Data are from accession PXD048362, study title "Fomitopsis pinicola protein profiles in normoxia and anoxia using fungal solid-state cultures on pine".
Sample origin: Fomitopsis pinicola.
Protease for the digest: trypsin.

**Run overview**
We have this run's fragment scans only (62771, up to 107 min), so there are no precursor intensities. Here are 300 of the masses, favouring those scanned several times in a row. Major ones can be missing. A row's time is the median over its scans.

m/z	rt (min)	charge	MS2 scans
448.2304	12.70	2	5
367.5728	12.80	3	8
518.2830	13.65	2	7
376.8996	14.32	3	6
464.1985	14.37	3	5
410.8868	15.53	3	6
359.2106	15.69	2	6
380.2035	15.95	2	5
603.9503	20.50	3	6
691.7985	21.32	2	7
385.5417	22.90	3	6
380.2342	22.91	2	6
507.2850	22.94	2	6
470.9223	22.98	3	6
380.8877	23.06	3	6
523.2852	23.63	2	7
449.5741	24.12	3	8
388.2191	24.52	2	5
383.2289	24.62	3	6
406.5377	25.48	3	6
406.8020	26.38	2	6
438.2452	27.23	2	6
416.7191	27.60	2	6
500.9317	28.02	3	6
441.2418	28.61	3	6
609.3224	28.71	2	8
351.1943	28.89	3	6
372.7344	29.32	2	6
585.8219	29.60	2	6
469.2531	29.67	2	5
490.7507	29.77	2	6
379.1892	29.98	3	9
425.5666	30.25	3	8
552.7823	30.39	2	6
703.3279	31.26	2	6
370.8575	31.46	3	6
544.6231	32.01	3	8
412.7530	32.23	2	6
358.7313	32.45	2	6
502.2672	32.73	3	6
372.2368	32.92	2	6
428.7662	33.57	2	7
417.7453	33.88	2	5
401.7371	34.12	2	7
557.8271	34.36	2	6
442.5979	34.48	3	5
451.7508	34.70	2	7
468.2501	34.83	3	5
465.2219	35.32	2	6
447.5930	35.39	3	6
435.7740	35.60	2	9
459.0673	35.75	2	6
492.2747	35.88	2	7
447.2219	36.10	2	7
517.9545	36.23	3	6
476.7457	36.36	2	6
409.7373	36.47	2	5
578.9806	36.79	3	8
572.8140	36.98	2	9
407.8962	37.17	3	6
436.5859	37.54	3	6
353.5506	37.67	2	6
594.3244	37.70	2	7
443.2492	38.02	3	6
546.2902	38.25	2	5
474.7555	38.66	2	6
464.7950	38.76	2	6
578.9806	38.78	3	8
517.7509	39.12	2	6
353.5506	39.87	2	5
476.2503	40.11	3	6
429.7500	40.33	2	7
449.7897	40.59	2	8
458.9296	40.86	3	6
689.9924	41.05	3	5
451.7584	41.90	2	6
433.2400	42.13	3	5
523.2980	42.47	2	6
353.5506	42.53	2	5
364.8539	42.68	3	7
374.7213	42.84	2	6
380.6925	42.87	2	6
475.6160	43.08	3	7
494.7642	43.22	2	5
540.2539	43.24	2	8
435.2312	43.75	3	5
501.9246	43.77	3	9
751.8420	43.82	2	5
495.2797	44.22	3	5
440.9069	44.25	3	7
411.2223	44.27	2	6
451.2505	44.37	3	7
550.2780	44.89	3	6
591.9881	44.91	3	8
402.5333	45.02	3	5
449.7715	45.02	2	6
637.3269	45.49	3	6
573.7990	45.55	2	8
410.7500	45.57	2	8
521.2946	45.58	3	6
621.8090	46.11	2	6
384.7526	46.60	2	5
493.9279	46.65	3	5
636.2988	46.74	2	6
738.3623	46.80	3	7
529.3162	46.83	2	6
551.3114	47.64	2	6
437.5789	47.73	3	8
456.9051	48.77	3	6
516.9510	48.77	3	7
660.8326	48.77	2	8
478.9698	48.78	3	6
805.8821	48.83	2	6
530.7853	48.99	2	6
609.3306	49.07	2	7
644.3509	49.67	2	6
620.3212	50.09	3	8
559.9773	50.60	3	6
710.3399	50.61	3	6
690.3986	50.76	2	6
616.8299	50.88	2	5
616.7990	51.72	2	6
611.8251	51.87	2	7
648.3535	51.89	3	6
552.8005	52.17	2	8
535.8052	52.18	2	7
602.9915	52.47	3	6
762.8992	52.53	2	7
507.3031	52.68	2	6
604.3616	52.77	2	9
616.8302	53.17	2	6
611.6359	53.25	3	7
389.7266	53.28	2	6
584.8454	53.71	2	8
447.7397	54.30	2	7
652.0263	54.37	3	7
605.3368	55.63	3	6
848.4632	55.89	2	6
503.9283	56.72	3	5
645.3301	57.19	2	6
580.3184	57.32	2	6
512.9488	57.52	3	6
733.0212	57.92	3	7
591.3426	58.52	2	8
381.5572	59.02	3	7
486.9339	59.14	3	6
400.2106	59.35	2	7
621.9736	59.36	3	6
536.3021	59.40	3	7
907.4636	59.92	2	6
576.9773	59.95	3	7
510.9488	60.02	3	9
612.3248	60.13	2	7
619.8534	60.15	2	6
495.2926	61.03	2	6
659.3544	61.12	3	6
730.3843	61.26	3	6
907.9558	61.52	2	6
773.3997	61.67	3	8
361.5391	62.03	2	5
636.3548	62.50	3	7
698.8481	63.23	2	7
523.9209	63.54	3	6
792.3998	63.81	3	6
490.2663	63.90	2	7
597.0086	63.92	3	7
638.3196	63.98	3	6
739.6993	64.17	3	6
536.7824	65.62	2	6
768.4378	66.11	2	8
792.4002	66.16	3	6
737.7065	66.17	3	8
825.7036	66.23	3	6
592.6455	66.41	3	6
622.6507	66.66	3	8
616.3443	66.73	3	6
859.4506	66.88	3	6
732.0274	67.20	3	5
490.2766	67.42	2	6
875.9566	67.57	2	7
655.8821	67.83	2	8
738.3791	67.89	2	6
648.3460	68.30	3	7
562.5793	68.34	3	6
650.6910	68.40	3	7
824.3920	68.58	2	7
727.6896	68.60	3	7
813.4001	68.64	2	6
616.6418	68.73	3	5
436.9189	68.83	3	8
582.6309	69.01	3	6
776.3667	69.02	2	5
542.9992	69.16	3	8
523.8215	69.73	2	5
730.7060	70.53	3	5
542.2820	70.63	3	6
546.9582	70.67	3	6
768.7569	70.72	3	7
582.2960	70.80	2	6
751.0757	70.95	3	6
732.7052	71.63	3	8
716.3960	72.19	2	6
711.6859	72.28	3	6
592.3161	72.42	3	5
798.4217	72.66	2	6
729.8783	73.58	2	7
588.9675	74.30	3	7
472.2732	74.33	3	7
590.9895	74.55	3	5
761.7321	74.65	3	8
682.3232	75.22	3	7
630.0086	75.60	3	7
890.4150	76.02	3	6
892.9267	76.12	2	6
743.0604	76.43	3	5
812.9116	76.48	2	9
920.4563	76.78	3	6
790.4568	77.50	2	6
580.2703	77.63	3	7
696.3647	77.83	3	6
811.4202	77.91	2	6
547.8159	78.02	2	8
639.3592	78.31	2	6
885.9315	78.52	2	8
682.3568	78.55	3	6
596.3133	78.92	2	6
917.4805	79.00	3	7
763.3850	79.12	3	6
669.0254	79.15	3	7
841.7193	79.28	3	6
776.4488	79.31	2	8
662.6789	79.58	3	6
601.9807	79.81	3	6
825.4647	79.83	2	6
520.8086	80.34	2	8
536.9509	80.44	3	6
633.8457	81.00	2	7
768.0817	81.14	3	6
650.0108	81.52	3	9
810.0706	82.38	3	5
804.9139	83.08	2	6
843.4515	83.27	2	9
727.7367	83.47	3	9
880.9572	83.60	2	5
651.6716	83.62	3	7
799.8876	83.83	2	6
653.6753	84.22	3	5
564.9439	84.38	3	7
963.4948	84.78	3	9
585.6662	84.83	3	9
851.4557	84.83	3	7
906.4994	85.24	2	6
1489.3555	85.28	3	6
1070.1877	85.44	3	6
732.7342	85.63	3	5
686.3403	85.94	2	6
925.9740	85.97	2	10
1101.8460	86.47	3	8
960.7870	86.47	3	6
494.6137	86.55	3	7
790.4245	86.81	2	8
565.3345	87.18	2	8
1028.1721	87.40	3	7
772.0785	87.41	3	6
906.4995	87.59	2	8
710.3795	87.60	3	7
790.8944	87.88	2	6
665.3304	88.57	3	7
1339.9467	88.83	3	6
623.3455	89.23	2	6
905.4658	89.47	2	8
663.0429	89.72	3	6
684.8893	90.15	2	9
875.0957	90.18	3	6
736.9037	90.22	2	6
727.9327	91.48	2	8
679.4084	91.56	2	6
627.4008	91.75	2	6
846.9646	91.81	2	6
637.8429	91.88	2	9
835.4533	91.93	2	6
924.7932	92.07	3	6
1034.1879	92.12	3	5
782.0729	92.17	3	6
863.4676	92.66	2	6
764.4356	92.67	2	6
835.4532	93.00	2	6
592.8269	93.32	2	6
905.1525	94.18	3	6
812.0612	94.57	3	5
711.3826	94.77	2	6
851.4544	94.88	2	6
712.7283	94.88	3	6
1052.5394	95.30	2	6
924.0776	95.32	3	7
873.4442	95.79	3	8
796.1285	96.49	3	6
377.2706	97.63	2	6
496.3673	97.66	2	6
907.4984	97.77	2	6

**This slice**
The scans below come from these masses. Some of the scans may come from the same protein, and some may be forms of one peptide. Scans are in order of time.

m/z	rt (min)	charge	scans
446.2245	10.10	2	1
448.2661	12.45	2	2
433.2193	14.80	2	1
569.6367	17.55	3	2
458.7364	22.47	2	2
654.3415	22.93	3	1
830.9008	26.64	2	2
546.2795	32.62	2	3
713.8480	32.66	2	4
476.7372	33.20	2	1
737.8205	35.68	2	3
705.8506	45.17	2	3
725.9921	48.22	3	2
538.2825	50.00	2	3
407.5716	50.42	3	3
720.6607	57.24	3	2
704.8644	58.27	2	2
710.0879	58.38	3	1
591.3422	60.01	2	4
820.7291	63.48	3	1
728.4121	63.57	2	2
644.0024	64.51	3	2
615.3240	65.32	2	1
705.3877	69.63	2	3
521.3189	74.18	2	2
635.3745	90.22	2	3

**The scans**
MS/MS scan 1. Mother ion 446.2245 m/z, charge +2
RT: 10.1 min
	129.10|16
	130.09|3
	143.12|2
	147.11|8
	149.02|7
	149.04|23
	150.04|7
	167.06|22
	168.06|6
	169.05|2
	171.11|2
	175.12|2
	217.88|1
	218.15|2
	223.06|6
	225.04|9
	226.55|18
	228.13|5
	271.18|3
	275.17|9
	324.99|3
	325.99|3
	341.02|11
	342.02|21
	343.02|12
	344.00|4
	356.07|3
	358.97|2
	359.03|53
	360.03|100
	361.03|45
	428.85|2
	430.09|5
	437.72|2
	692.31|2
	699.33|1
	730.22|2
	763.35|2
First choice: KAASEEEK
Certainty: fair, 70%
Alternatives: KAEEEASK - speculative, 10%
Protein: Reverse transcriptase zinc-binding domain-containing protein (FOMPIDRAFT_1079638, S8DPR8, Fomitopsis schrenkii), if the peptide is right
Peaks accounted for (best match):
- 129.10: y1-H2O
- 147.11: y1
- 130.09: y1-NH3
- 271.18: b3
- 692.31: y6
- 763.35: y7
- 437.72: prec-NH3++

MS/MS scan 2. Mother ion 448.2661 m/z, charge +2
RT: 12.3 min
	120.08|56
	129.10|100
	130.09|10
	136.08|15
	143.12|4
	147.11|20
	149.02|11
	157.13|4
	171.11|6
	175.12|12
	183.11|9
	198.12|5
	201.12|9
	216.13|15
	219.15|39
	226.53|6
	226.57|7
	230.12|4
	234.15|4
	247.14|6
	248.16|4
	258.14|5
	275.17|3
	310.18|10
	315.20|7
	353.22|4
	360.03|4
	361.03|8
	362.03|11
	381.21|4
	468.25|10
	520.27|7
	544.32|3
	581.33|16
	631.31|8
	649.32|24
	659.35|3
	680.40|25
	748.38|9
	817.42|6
First choice: SKVISAYK
Certainty: firm, 99%
Protein: phosphoglucomutase (alpha-D-glucose-1,6-bisphosphate-dependent) (FOMPIDRAFT_1022996, S8EFE5, Fomitopsis schrenkii)
Peaks accounted for:
- 129.10: y1-H2O
- 680.40: y6
- 147.11: y1
- 581.33: y5
- 216.13: b2
- 136.08: imm(Y)
- 130.09: y1-NH3
- 468.25: y4
- 310.18: y2
- 315.20: b3
- 198.12: b2-H2O
- 381.21: y3

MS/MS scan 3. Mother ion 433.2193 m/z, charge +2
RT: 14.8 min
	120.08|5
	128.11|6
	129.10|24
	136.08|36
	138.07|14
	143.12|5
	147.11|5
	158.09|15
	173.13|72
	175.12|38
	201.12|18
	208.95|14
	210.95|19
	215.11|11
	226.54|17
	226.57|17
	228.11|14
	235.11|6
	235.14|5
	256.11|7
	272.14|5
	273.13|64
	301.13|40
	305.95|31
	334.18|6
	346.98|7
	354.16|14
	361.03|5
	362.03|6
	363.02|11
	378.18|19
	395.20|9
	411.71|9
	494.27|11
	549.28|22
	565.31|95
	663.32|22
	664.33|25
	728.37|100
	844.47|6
First choice: HYAVYGR
Certainty: firm, 99%
Protein: phosphoglucomutase (alpha-D-glucose-1,6-bisphosphate-dependent) (FOMPIDRAFT_1022996, S8EFE5, Fomitopsis schrenkii)
Peaks accounted for:
- 728.37: y6
- 565.31: y5
- 273.13: a2
- 301.13: b2
- 175.12: y1
- 136.08: imm(Y)
- 378.18: y3-NH3
- 158.09: y1-NH3
- 354.16: b3-H2O
- 494.27: y4
- 215.11: y2-NH3
- 395.20: y3
- 334.18: internal-YAV

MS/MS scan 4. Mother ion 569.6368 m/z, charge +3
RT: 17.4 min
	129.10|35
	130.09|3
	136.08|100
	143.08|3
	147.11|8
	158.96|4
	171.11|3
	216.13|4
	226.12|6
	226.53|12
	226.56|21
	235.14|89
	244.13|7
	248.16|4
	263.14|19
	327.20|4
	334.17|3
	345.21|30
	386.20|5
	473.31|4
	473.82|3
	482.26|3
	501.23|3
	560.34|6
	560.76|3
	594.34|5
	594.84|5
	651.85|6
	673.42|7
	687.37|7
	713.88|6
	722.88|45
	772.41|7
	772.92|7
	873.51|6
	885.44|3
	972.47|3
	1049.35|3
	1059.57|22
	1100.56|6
First choice: YVAADKGEAELSKPTK
Certainty: firm, 99%
Protein: phosphoglucomutase (alpha-D-glucose-1,6-bisphosphate-dependent) (FOMPIDRAFT_1022996, S8EFE5, Fomitopsis schrenkii)
Peaks accounted for:
- 136.08: imm(Y)
- 235.14: a2
- 722.88: y14++
- 129.10: y1-H2O
- 345.21: y3
- 1059.57: y10
- 263.14: b2
- 147.11: y1
- 244.13: internal-DK
- 673.42: y6
- 772.41: y15++
- 687.37: y13++
- 873.51: y8
- 560.34: y5
- 651.85: y12++
- 713.88: y14-H2O++
- 594.84: y11++ iso1
- 386.20: internal-AADK
- 594.34: y11++
- 216.13: internal-SK
- 248.16: y2
- 473.31: y4
- 327.20: y3-H2O
- 130.09: y1-NH3
- 143.08: internal-AA
- 482.26: y14+++
- 171.11: internal-VA
- 334.17: b3

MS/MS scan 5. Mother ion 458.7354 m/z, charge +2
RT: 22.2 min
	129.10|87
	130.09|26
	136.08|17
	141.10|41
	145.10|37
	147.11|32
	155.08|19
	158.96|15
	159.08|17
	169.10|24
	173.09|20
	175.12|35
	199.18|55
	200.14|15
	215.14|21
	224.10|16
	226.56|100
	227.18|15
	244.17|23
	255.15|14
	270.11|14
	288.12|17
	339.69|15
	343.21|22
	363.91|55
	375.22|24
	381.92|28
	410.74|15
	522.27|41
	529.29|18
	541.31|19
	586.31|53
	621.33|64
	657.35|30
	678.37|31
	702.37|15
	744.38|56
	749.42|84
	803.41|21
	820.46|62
First choice: ATSAGWAPR
Certainty: firm, 99%
Protein: Mnn4-regulates the mannosylphosphorylation (FOMPIDRAFT_131244, S8DLD5, Fomitopsis schrenkii)
Peaks accounted for:
- 744.38: y7
- 586.31: y5
- 145.10: a2
- 175.12: y1
- 657.35: y6
- 343.21: y3
- 173.09: b2
- 155.08: b2-H2O
- 529.29: y4
- 255.15: y2-NH3

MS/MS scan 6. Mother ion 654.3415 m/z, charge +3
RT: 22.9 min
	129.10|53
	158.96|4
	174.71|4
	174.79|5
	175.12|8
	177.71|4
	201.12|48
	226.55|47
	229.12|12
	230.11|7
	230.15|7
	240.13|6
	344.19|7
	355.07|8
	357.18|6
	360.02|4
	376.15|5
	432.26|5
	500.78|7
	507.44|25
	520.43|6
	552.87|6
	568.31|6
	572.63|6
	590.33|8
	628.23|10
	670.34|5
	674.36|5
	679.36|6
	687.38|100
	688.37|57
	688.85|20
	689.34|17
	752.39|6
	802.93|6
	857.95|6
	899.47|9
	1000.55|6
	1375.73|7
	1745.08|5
First choice: DIQTKPYDGQKPGTSGLR
Certainty: good, 90%
Protein: phosphoglucomutase (alpha-D-glucose-1,6-bisphosphate-dependent) (FOMPIDRAFT_1022996, S8EFE5, Fomitopsis schrenkii)
Peaks accounted for:
- 687.38: y7
- 201.12: a2
- 229.12: b2
- 175.12: y1
- 590.33: y6
- 230.11: internal-QT
- 344.19: y7++
- 500.78: y10++
- 230.15: internal-TK
- 357.18: b3
- 857.95: y16-H2O++
- 1000.55: y10
- 752.39: y14++
- 802.93: y15++
- 568.31: b5-H2O
- 432.26: y4
- 376.15: internal-PYD

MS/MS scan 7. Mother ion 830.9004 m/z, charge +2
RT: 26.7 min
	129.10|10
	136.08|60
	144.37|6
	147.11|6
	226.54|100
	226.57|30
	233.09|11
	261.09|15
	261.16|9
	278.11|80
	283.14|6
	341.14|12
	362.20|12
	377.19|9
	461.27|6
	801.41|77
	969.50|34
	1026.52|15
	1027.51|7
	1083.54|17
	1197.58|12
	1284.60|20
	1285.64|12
First choice: YNVSNGGPAPENVTNK
Certainty: firm, 99%
Protein: phosphoglucomutase (alpha-D-glucose-1,6-bisphosphate-dependent) (FOMPIDRAFT_1022996, S8EFE5, Fomitopsis schrenkii)
Peaks accounted for:
- 278.11: b2
- 801.41: y7
- 136.08: imm(Y)
- 969.50: y9
- 1284.60: y13
- 1083.54: y11
- 1026.52: y10
- 261.09: b2-NH3
- 1197.58: y12
- 341.14: internal-PEN
- 362.20: y3
- 129.10: y1-H2O
- 261.16: y2
- 377.19: b3
- 461.27: y4
- 147.11: y1
- 283.14: internal-GGPA

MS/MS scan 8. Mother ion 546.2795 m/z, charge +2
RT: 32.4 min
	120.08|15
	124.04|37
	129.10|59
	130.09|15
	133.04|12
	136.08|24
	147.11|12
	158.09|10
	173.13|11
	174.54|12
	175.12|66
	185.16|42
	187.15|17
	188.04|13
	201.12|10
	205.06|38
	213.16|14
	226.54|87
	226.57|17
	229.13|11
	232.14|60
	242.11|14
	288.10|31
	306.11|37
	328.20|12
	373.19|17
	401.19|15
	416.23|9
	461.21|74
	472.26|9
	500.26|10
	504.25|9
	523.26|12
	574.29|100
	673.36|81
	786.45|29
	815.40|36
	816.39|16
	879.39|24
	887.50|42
First choice: GM[Oxidation]TLVIGGDGR
Certainty: firm, 99%
Protein: phosphoglucomutase (alpha-D-glucose-1,6-bisphosphate-dependent) (FOMPIDRAFT_1022996, S8EFE5, Fomitopsis schrenkii)
Peaks accounted for:
- 574.29: y6
- 673.36: y7
- 461.21: y5
- 175.12: y1
- 232.14: y2
- 185.16: internal-LV-CO
- 887.50: y9
- 205.06: b2
- 306.11: b3
- 288.10: b3-H2O
- 786.45: y8
- 401.19: b4-H2O
- 213.16: internal-LV
- 242.11: b3-CH4SO
- 500.26: b5-H2O
- 158.09: y1-NH3

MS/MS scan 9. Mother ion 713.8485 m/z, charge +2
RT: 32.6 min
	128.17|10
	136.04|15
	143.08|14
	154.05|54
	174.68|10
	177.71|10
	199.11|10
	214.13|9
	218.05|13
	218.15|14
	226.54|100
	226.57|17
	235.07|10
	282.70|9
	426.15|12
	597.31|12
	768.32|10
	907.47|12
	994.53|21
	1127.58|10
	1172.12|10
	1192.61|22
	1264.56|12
First choice: SM[Oxidation]PTSAQIDYVAK
Certainty: good, 90%
Protein: phosphoglucomutase (alpha-D-glucose-1,6-bisphosphate-dependent) (FOMPIDRAFT_1022996, S8EFE5, Fomitopsis schrenkii)
Peaks accounted for:
- 1192.61: y11
- 994.53: y9
- 218.15: y2
- 907.47: y8
- 235.07: b2

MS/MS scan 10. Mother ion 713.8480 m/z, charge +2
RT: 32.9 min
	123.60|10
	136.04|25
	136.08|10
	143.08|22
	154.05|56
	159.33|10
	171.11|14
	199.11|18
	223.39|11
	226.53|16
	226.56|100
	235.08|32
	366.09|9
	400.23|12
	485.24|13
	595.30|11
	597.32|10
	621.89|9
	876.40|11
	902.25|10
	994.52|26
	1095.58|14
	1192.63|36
Same precursor as scan 9 and at about the same time. Shared peaks include scan 9's b2, y9 and y11.
First choice: SM[Oxidation]PTSAQIDYVAK
Certainty: good, 90%
Protein: phosphoglucomutase (alpha-D-glucose-1,6-bisphosphate-dependent) (FOMPIDRAFT_1022996, S8EFE5, Fomitopsis schrenkii)
Peaks accounted for:
- 1192.63: y11
- 235.08: b2
- 994.52: y9
- 1095.58: y10
- 485.24: internal-PTSAQ
- 595.30: y5
- 136.08: imm(Y)

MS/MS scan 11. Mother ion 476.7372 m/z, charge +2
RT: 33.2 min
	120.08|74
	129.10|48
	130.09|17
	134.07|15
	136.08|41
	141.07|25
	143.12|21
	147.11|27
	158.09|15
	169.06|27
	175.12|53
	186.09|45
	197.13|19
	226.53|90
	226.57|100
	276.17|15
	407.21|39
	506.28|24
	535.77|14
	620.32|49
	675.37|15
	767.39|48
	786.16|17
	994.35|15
First choice: ANFNVMTR
Certainty: firm, 99%
Protein: Mo25 protein (FOMPIDRAFT_1025982, S8EZG6, Fomitopsis schrenkii)
Peaks accounted for:
- 120.08: imm(F)
- 175.12: y1
- 620.32: y5
- 767.39: y6
- 186.09: b2
- 407.21: y3
- 169.06: b2-NH3
- 506.28: y4
- 276.17: y2
- 158.09: a2

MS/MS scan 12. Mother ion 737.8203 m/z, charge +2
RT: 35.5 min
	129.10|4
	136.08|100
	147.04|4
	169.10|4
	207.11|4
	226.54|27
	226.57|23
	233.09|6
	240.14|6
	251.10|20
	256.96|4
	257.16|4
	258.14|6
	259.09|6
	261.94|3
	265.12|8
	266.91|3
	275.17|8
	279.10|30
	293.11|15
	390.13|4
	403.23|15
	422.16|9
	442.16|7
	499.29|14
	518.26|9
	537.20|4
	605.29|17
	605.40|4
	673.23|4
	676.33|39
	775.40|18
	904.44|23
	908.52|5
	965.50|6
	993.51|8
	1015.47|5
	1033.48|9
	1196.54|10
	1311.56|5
First choice: YDYEEVASDGAQK
Certainty: firm, 99%
Protein: phosphoglucomutase (alpha-D-glucose-1,6-bisphosphate-dependent) (FOMPIDRAFT_1022996, S8EFE5, Fomitopsis schrenkii)
Peaks accounted for:
- 136.08: imm(Y)
- 676.33: y7
- 279.10: b2
- 904.44: y9
- 251.10: a2
- 775.40: y8
- 605.29: y6
- 403.23: y4
- 293.11: internal-YE
- 1196.54: y11
- 1033.48: y10
- 518.26: y5
- 422.16: internal-YEE
- 275.17: y2
- 265.12: internal-YE-CO
- 442.16: b3
- 259.09: internal-EE
- 258.14: y2-NH3
- 1311.56: y12
- 1015.47: y10-H2O
- 257.16: y2-H2O
- 129.10: y1-H2O

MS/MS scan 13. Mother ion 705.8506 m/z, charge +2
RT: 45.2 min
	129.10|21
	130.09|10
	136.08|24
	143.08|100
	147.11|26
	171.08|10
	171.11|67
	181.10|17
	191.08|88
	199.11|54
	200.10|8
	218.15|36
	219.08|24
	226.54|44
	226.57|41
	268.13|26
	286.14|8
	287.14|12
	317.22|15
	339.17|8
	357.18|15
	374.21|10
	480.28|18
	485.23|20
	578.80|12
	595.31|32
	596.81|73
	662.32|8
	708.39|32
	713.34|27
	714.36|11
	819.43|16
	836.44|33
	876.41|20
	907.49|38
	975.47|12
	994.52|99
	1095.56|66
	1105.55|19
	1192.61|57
Relative to scan 10, this peptide measures about 15.99 Da lighter. The peaks in common include scan 10's y5, y9, y10 and y11. Moved by the same mass: that scan's b2 to 219.08.
First choice: SMPTSAQIDYVAK
Certainty: firm, 99%
Protein: phosphoglucomutase (alpha-D-glucose-1,6-bisphosphate-dependent) (FOMPIDRAFT_1022996, S8EFE5, Fomitopsis schrenkii)
Peaks accounted for:
- 994.52: y9
- 191.08: a2
- 596.81: y11++
- 171.11: internal-VA
- 1095.56: y10
- 1192.61: y11
- 199.11: internal-PT
- 907.49: y8
- 218.15: y2
- 836.44: y7
- 595.31: y5
- 708.39: y6
- 268.13: internal-PTS-H2O
- 147.11: y1
- 219.08: b2
- 136.08: imm(Y)
- 129.10: y1-H2O
- 485.23: internal-PTSAQ
- 480.28: y4
- 181.10: internal-PT-H2O
- 819.43: y7-NH3
- 317.22: y3
- 357.18: internal-QID
- 287.14: internal-SAQ
- 130.09: y1-NH3
- 200.10: internal-AQ
- 286.14: internal-PTS

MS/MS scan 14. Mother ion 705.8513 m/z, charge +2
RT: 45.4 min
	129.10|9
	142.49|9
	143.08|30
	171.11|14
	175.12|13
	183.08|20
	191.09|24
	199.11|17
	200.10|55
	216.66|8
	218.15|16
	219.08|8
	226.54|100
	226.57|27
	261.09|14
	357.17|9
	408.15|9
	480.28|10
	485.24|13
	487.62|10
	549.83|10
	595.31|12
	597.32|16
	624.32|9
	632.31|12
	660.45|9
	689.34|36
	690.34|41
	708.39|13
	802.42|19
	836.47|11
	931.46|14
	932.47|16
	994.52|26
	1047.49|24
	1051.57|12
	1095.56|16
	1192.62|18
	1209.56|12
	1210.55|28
Same precursor as scan 13 and at about the same time. Shared peaks include that scan's b2, y2, y4, y5, y6, y9, y10 and y11.
First choice: SMPTSAQIDYVAK
Certainty: firm, 99%
Protein: phosphoglucomutase (alpha-D-glucose-1,6-bisphosphate-dependent) (FOMPIDRAFT_1022996, S8EFE5, Fomitopsis schrenkii)
Peaks accounted for:
- 994.52: y9
- 191.09: a2
- 1192.62: y11
- 1095.56: y10
- 218.15: y2
- 708.39: y6
- 595.31: y5
- 480.28: y4
- 129.10: y1-H2O
- 219.08: b2
Likely co-fragmented peptide: AQYDEIGPSIC[Carbamidomethyl]R/2 at m/z 704.83, with y1 175.12, b2 200.10, y5 632.31, y6 689.34, y7 802.42, y8 931.46, y10 1209.56

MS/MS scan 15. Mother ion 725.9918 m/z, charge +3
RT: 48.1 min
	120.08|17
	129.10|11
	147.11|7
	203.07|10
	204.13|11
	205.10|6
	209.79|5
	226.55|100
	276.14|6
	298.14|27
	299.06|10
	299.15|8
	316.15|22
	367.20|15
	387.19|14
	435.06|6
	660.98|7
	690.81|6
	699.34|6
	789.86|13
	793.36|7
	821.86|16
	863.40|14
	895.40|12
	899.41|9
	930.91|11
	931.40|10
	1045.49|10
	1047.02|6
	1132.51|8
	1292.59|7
First choice: DSIAFGAASDGDGDRNM[Oxidation]IYGK
Certainty: good, 90%
Protein: phosphoglucomutase (alpha-D-glucose-1,6-bisphosphate-dependent) (FOMPIDRAFT_1022996, S8EFE5, Fomitopsis schrenkii)
Peaks accounted for:
- 298.14: b3-H2O
- 316.15: b3
- 120.08: imm(F)
- 821.86: y16++
- 367.20: y3
- 863.40: y17-CH4SO++
- 387.19: b4
- 789.86: y16-CH4SO++
- 895.40: y17++
- 204.13: y2
- 930.91: y18++
- 129.10: y1-H2O
- 203.07: b2
- 1292.59: y12-CH4SO
- 793.36: y15++
- 147.11: y1
- 276.14: internal-AFG
- 205.10: internal-FG

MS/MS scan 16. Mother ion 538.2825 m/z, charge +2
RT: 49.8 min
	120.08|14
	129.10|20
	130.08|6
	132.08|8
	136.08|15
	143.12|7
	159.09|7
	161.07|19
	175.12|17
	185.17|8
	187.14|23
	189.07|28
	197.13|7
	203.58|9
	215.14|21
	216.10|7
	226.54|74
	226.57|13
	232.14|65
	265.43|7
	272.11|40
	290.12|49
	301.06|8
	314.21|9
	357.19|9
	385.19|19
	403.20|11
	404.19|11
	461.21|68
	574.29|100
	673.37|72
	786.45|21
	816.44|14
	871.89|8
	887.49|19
Compared with scan 8, this peptide measures about 15.99 Da lighter. The peaks in common include that scan's y1, y2, y5, y6, y7, y8 and y9. Moved by the same mass: that scan's b2 to 189.07, b3 to 290.12.
First choice: GMTLVIGGDGR
Certainty: firm, 99%
Protein: phosphoglucomutase (alpha-D-glucose-1,6-bisphosphate-dependent) (FOMPIDRAFT_1022996, S8EFE5, Fomitopsis schrenkii)
Peaks accounted for:
- 574.29: y6
- 673.37: y7
- 461.21: y5
- 232.14: y2
- 290.12: b3
- 272.11: b3-H2O
- 189.07: b2
- 187.14: internal-TL-CO
- 215.14: internal-TL
- 786.45: y8
- 161.07: a2
- 887.49: y9
- 385.19: b4-H2O
- 175.12: y1
- 403.20: b4
- 314.21: internal-TLV
- 197.13: internal-TL-H2O

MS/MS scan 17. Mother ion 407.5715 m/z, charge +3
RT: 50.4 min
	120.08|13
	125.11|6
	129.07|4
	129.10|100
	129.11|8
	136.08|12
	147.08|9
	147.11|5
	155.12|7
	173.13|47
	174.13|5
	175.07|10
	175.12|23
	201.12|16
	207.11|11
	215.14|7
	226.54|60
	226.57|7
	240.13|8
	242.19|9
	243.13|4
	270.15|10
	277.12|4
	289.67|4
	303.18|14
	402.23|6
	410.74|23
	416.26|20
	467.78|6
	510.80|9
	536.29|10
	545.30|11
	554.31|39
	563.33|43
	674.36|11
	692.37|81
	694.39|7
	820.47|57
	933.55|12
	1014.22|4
First choice: LSSLKEFLQR
Certainty: firm, 99%
Protein: phosphoglucomutase (alpha-D-glucose-1,6-bisphosphate-dependent) (FOMPIDRAFT_1022996, S8EFE5, Fomitopsis schrenkii)
Peaks accounted for:
- 692.37: y5
- 820.47: y6
- 173.13: a2
- 563.33: y4
- 554.31: y9++
- 175.12: y1
- 410.74: y6++
- 416.26: y3
- 201.12: b2
- 303.18: y2
- 120.08: imm(F)
- 933.55: y7
- 545.30: y9-H2O++
- 674.36: y5-H2O
- 270.15: b3-H2O
- 175.07: internal-SS
- 510.80: y8++
- 147.08: internal-SS-CO
- 242.19: internal-LK
- 129.11: imm(R)
- 402.23: y6-NH3++
- 174.13: a2 iso1
- 277.12: internal-EF

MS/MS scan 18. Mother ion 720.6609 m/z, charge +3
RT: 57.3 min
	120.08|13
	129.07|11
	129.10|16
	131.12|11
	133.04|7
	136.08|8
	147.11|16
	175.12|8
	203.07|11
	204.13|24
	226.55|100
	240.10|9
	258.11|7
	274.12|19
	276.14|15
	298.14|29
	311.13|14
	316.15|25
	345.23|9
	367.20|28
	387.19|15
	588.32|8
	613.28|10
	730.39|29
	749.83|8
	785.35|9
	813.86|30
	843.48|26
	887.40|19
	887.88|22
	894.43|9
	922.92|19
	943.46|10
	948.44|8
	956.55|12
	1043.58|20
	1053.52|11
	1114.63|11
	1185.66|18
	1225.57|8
Against scan 15, this peptide measures about 15.99 Da lighter. The peaks in common include scan 15's b2, b3, b4, y1, y2 and y3. Moved by the same mass, divided by the ion's charge: that scan's y15++ to 785.35, y16++ to 813.86, y17++ to 887.40, y18++ to 922.92.
First choice: DSIAFGAASDGDGDRNMIYGK
Certainty: firm, 99%
Protein: phosphoglucomutase (alpha-D-glucose-1,6-bisphosphate-dependent) (FOMPIDRAFT_1022996, S8EFE5, Fomitopsis schrenkii)
Peaks accounted for:
- 813.86: y16++
- 298.14: b3-H2O
- 367.20: y3
- 316.15: b3
- 204.13: y2
- 922.92: y18++
- 887.40: y17++
- 147.11: y1
- 129.10: y1-H2O
- 387.19: b4
- 276.14: internal-AFG
- 120.08: imm(F)
- 1053.52: y9
- 129.07: internal-GA
- 203.07: b2
- 613.28: y11++
- 785.35: y15++
- 136.08: imm(Y)
- 1225.57: y11
- 749.83: y14++

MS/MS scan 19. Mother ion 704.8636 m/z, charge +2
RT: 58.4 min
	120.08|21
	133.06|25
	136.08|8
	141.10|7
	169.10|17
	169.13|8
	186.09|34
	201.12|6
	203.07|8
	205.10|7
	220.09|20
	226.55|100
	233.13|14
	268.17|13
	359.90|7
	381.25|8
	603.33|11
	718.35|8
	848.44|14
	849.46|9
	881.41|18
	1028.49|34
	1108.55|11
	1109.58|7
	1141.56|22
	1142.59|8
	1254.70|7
First choice: APVIFYDQVGSGR
Certainty: firm, 99%
Protein: AB hydrolase-1 domain-containing protein (FOMPIDRAFT_1032930, S8DPU8, Fomitopsis schrenkii)
Peaks accounted for:
- 1028.49: y9
- 1141.56: y10
- 120.08: imm(F)
- 881.41: y8
- 169.10: b2
- 268.17: b3
- 603.33: y6
- 136.08: imm(Y)
- 718.35: y7
- 381.25: b4
- 141.10: a2

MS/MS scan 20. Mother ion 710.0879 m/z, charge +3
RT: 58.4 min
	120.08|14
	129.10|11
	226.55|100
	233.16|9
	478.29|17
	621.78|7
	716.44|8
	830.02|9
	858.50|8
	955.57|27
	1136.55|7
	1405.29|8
First choice: FIVGKDVILSTPAASNVIRK
Certainty: tentative, 60%
Protein: phosphoglucomutase (alpha-D-glucose-1,6-bisphosphate-dependent) (FOMPIDRAFT_1022996, S8EFE5, Fomitopsis schrenkii), if the peptide is right
Peaks accounted for:
- 955.57: y9
- 478.29: y9++
- 120.08: imm(F)
- 129.10: y1-H2O
- 233.16: a2
- 858.50: y8
- 716.44: y6

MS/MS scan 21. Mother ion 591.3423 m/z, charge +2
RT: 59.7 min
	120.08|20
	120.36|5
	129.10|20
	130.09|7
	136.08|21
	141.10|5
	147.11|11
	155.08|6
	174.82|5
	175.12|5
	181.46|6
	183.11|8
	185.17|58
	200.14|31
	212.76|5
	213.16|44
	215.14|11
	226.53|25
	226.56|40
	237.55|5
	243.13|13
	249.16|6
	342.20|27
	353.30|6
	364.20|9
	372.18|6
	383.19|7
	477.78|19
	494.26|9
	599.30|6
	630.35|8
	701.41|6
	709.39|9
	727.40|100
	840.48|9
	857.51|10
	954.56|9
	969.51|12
First choice: VLELPPADLSK
Certainty: firm, 99%
Protein: phosphoglucomutase (alpha-D-glucose-1,6-bisphosphate-dependent) (FOMPIDRAFT_1022996, S8EFE5, Fomitopsis schrenkii)
Peaks accounted for:
- 727.40: y7
- 185.17: a2
- 213.16: b2
- 342.20: b3
- 129.10: y1-H2O
- 243.13: internal-LE
- 969.51: y9
- 215.14: internal-LE-CO
- 147.11: y1
- 840.48: y8
- 494.26: internal-PPADL
- 364.20: y7++
- 709.39: y7-H2O
- 630.35: y6
- 130.09: y1-NH3

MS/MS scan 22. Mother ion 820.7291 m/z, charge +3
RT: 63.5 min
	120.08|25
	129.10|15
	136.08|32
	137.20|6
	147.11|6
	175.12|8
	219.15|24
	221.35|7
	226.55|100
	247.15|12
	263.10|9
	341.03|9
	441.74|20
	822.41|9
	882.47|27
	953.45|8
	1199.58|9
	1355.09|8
First choice: FVVKDAYNFDYTDPIDHSVSK
Certainty: tentative, 60%
Protein: phosphoglucomutase (alpha-D-glucose-1,6-bisphosphate-dependent) (FOMPIDRAFT_1022996, S8EFE5, Fomitopsis schrenkii), if the peptide is right
Peaks accounted for:
- 136.08: imm(Y)
- 882.47: y8
- 120.08: imm(F)
- 219.15: a2
- 441.74: y8++
- 129.10: y1-H2O
- 247.15: b2
- 263.10: internal-FD
- 1199.58: b10
- 147.11: y1

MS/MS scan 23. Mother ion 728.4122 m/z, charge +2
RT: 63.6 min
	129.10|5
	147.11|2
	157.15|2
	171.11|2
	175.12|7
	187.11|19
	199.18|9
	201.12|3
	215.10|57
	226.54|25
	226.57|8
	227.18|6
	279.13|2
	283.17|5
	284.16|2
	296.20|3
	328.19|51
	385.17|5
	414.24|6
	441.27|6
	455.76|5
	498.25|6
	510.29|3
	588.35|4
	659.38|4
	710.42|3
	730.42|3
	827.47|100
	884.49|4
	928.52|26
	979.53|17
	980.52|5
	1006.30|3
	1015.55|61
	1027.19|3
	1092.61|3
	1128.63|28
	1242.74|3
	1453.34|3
First choice: DVILSTPAASNVIR
Certainty: firm, 99%
Protein: phosphoglucomutase (alpha-D-glucose-1,6-bisphosphate-dependent) (FOMPIDRAFT_1022996, S8EFE5, Fomitopsis schrenkii)
Peaks accounted for:
- 827.47: y8
- 1015.55: y10
- 215.10: b2
- 328.19: b3
- 1128.63: y11
- 928.52: y9
- 187.11: a2
- 199.18: internal-IL-CO
- 175.12: y1
- 441.27: b4
- 414.24: y8++
- 227.18: internal-IL
- 455.76: y9-H2O++
- 659.38: y6
- 588.35: y5
- 730.42: y7
- 510.29: b5-H2O
- 201.12: internal-LS

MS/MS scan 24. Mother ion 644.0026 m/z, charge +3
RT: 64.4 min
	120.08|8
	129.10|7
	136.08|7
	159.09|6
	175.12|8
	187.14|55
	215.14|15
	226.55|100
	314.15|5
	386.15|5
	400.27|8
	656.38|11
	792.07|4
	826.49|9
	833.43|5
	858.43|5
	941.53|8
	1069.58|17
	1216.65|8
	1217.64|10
First choice: TIAGANWFQDAVAANPKR
Certainty: good, 90%
Protein: Mnn4-regulates the mannosylphosphorylation (FOMPIDRAFT_131244, S8DLD5, Fomitopsis schrenkii)
Peaks accounted for:
- 187.14: a2
- 1069.58: y10
- 215.14: b2
- 656.38: y6
- 826.49: y8
- 941.53: y9
- 120.08: imm(F)
- 400.27: y3
- 1216.65: y11
- 175.12: y1
- 159.09: imm(W)
- 314.15: internal-AGAN
- 858.43: y16++

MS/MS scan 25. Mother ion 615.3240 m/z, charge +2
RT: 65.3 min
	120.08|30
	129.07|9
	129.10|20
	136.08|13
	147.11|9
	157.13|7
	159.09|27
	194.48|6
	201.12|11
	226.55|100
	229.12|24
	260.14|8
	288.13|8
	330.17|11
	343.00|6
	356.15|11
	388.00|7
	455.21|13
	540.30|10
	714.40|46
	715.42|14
First choice: LDTWPEEVIK
Certainty: good, 90%
Protein: AB hydrolase-1 domain-containing protein (FOMPIDRAFT_1032930, S8DPU8, Fomitopsis schrenkii)
Peaks accounted for:
- 714.40: y6
- 159.09: imm(W)
- 229.12: b2
- 129.10: y1-H2O
- 455.21: internal-PEEV
- 201.12: a2
- 330.17: b3
- 356.15: internal-PEE
- 147.11: y1

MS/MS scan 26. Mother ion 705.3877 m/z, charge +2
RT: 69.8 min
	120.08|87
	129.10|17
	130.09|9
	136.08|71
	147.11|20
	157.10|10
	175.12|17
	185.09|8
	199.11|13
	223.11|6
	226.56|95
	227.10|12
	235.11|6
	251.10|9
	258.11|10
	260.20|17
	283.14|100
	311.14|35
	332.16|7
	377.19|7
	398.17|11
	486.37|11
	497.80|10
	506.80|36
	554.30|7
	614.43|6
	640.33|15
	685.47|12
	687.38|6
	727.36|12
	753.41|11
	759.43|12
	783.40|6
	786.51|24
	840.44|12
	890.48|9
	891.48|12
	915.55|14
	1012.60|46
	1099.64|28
First choice: FYSPETAQLILK
Certainty: firm, 99%
Protein: phosphoglucomutase (alpha-D-glucose-1,6-bisphosphate-dependent) (FOMPIDRAFT_1022996, S8EFE5, Fomitopsis schrenkii)
Peaks accounted for:
- 283.14: a2
- 120.08: imm(F)
- 136.08: imm(Y)
- 1012.60: y9
- 506.80: y9++
- 311.14: b2
- 1099.64: y10
- 786.51: y7
- 147.11: y1
- 260.20: y2
- 129.10: y1-H2O
- 640.33: internal-PETAQL
- 915.55: y8
- 199.11: internal-PE-CO
- 227.10: internal-PE
- 685.47: y6
- 398.17: b3
- 486.37: y4
- 157.10: internal-SP-CO
- 497.80: y9-H2O++
- 130.09: y1-NH3
- 251.10: internal-YS
- 185.09: internal-SP
- 223.11: internal-YS-CO
- 614.43: y5

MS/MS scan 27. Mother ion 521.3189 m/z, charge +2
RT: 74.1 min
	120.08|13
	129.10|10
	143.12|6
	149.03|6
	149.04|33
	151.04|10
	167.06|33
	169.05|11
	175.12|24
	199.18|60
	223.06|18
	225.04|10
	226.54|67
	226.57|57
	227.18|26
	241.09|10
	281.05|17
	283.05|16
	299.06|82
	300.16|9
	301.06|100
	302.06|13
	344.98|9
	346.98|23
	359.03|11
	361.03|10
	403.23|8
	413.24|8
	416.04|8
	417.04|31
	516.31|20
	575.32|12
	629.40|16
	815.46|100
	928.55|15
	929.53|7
First choice: ILDALLEVR
Certainty: tentative, 55%
Alternatives: LLGEILLDR - speculative, 35%
Peaks accounted for (best match):
- 815.46: y7
- 199.18: a2
- 227.18: b2
- 175.12: y1
- 516.31: y4
- 629.40: y5
- 928.55: y8
- 300.16: internal-LDA
- 413.24: b4
- 403.23: y3

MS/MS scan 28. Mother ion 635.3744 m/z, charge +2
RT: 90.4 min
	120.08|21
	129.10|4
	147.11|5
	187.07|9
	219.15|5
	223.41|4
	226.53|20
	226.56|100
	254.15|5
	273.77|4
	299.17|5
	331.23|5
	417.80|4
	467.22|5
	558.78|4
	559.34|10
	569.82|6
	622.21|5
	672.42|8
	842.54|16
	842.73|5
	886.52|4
First choice: EGLQGLIEVALK
Certainty: firm, 99%
Protein: phosphoglucomutase (alpha-D-glucose-1,6-bisphosphate-dependent) (FOMPIDRAFT_1022996, S8EFE5, Fomitopsis schrenkii)
Peaks accounted for:
- 842.54: y8
- 559.34: y5
- 187.07: b2
- 672.42: y6
- 299.17: internal-GLQ
- 467.22: b5-H2O
- 147.11: y1
- 331.23: y3
- 129.10: y1-H2O

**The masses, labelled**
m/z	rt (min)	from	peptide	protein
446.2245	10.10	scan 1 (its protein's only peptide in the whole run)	KAASEEEK (uncertain)	Reverse transcriptase zinc-binding domain-containing protein (S8DPR8), if the peptide is right (rests on one peptide)
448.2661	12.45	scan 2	SKVISAYK	phosphoglucomutase (alpha-D-glucose-1,6-bisphosphate-dependent) (S8EFE5)
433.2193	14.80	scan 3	HYAVYGR	phosphoglucomutase (alpha-D-glucose-1,6-bisphosphate-dependent) (S8EFE5)
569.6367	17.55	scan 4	YVAADKGEAELSKPTK	phosphoglucomutase (alpha-D-glucose-1,6-bisphosphate-dependent) (S8EFE5)
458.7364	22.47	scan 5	ATSAGWAPR	Mnn4-regulates the mannosylphosphorylation (S8DLD5)
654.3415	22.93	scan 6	DIQTKPYDGQKPGTSGLR	phosphoglucomutase (alpha-D-glucose-1,6-bisphosphate-dependent) (S8EFE5)
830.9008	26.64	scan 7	YNVSNGGPAPENVTNK	phosphoglucomutase (alpha-D-glucose-1,6-bisphosphate-dependent) (S8EFE5)
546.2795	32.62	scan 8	GM[Oxidation]TLVIGGDGR	phosphoglucomutase (alpha-D-glucose-1,6-bisphosphate-dependent) (S8EFE5)
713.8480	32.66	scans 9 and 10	SM[Oxidation]PTSAQIDYVAK	phosphoglucomutase (alpha-D-glucose-1,6-bisphosphate-dependent) (S8EFE5)
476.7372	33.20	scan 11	ANFNVMTR	Mo25 protein (S8EZG6)
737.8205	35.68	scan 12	YDYEEVASDGAQK	phosphoglucomutase (alpha-D-glucose-1,6-bisphosphate-dependent) (S8EFE5)
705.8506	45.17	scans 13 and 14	SMPTSAQIDYVAK	phosphoglucomutase (alpha-D-glucose-1,6-bisphosphate-dependent) (S8EFE5)
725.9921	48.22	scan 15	DSIAFGAASDGDGDRNM[Oxidation]IYGK	phosphoglucomutase (alpha-D-glucose-1,6-bisphosphate-dependent) (S8EFE5)
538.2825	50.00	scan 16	GMTLVIGGDGR	phosphoglucomutase (alpha-D-glucose-1,6-bisphosphate-dependent) (S8EFE5)
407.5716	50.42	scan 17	LSSLKEFLQR	phosphoglucomutase (alpha-D-glucose-1,6-bisphosphate-dependent) (S8EFE5)
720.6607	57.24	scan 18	DSIAFGAASDGDGDRNMIYGK	phosphoglucomutase (alpha-D-glucose-1,6-bisphosphate-dependent) (S8EFE5)
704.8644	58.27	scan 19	APVIFYDQVGSGR	AB hydrolase-1 domain-containing protein (S8DPU8)
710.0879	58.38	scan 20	FIVGKDVILSTPAASNVIRK (uncertain)	phosphoglucomutase (alpha-D-glucose-1,6-bisphosphate-dependent) (S8EFE5), if the peptide is right
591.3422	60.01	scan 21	VLELPPADLSK	phosphoglucomutase (alpha-D-glucose-1,6-bisphosphate-dependent) (S8EFE5)
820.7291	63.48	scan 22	FVVKDAYNFDYTDPIDHSVSK (uncertain)	phosphoglucomutase (alpha-D-glucose-1,6-bisphosphate-dependent) (S8EFE5), if the peptide is right
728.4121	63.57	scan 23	DVILSTPAASNVIR	phosphoglucomutase (alpha-D-glucose-1,6-bisphosphate-dependent) (S8EFE5)
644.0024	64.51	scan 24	TIAGANWFQDAVAANPKR	Mnn4-regulates the mannosylphosphorylation (S8DLD5)
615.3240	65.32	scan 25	LDTWPEEVIK	AB hydrolase-1 domain-containing protein (S8DPU8)
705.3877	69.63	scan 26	FYSPETAQLILK	phosphoglucomutase (alpha-D-glucose-1,6-bisphosphate-dependent) (S8EFE5)
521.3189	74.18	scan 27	ILDALLEVR (uncertain)	-
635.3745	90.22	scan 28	EGLQGLIEVALK	phosphoglucomutase (alpha-D-glucose-1,6-bisphosphate-dependent) (S8EFE5)

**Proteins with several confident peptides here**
- Scans 2, 3, 4, 6, 7, 8, 9, 10, 12, 13, 14, 15, 16, 17, 18, 21, 23, 26 and 28: 14 peptides of phosphoglucomutase (alpha-D-glucose-1,6-bisphosphate-dependent) (FOMPIDRAFT_1022996, S8EFE5, Fomitopsis schrenkii). These scans cover residues 7-24, 51-73, 88-101, 128-143, 148-166, 271-291, 326-338, 415-421, 427-439 and 522-559 of its 566 residues. Scans 20 and 22 may belong here too.
- Scans 5 and 24: 2 peptides of Mnn4-regulates the mannosylphosphorylation (FOMPIDRAFT_131244, S8DLD5, Fomitopsis schrenkii). These scans cover residues 75-92 and 233-241 of its 341 residues.
- Scans 19 and 25: 2 peptides of AB hydrolase-1 domain-containing protein (FOMPIDRAFT_1032930, S8DPU8, Fomitopsis schrenkii). These scans cover residues 63-75 and 196-205 of its 304 residues.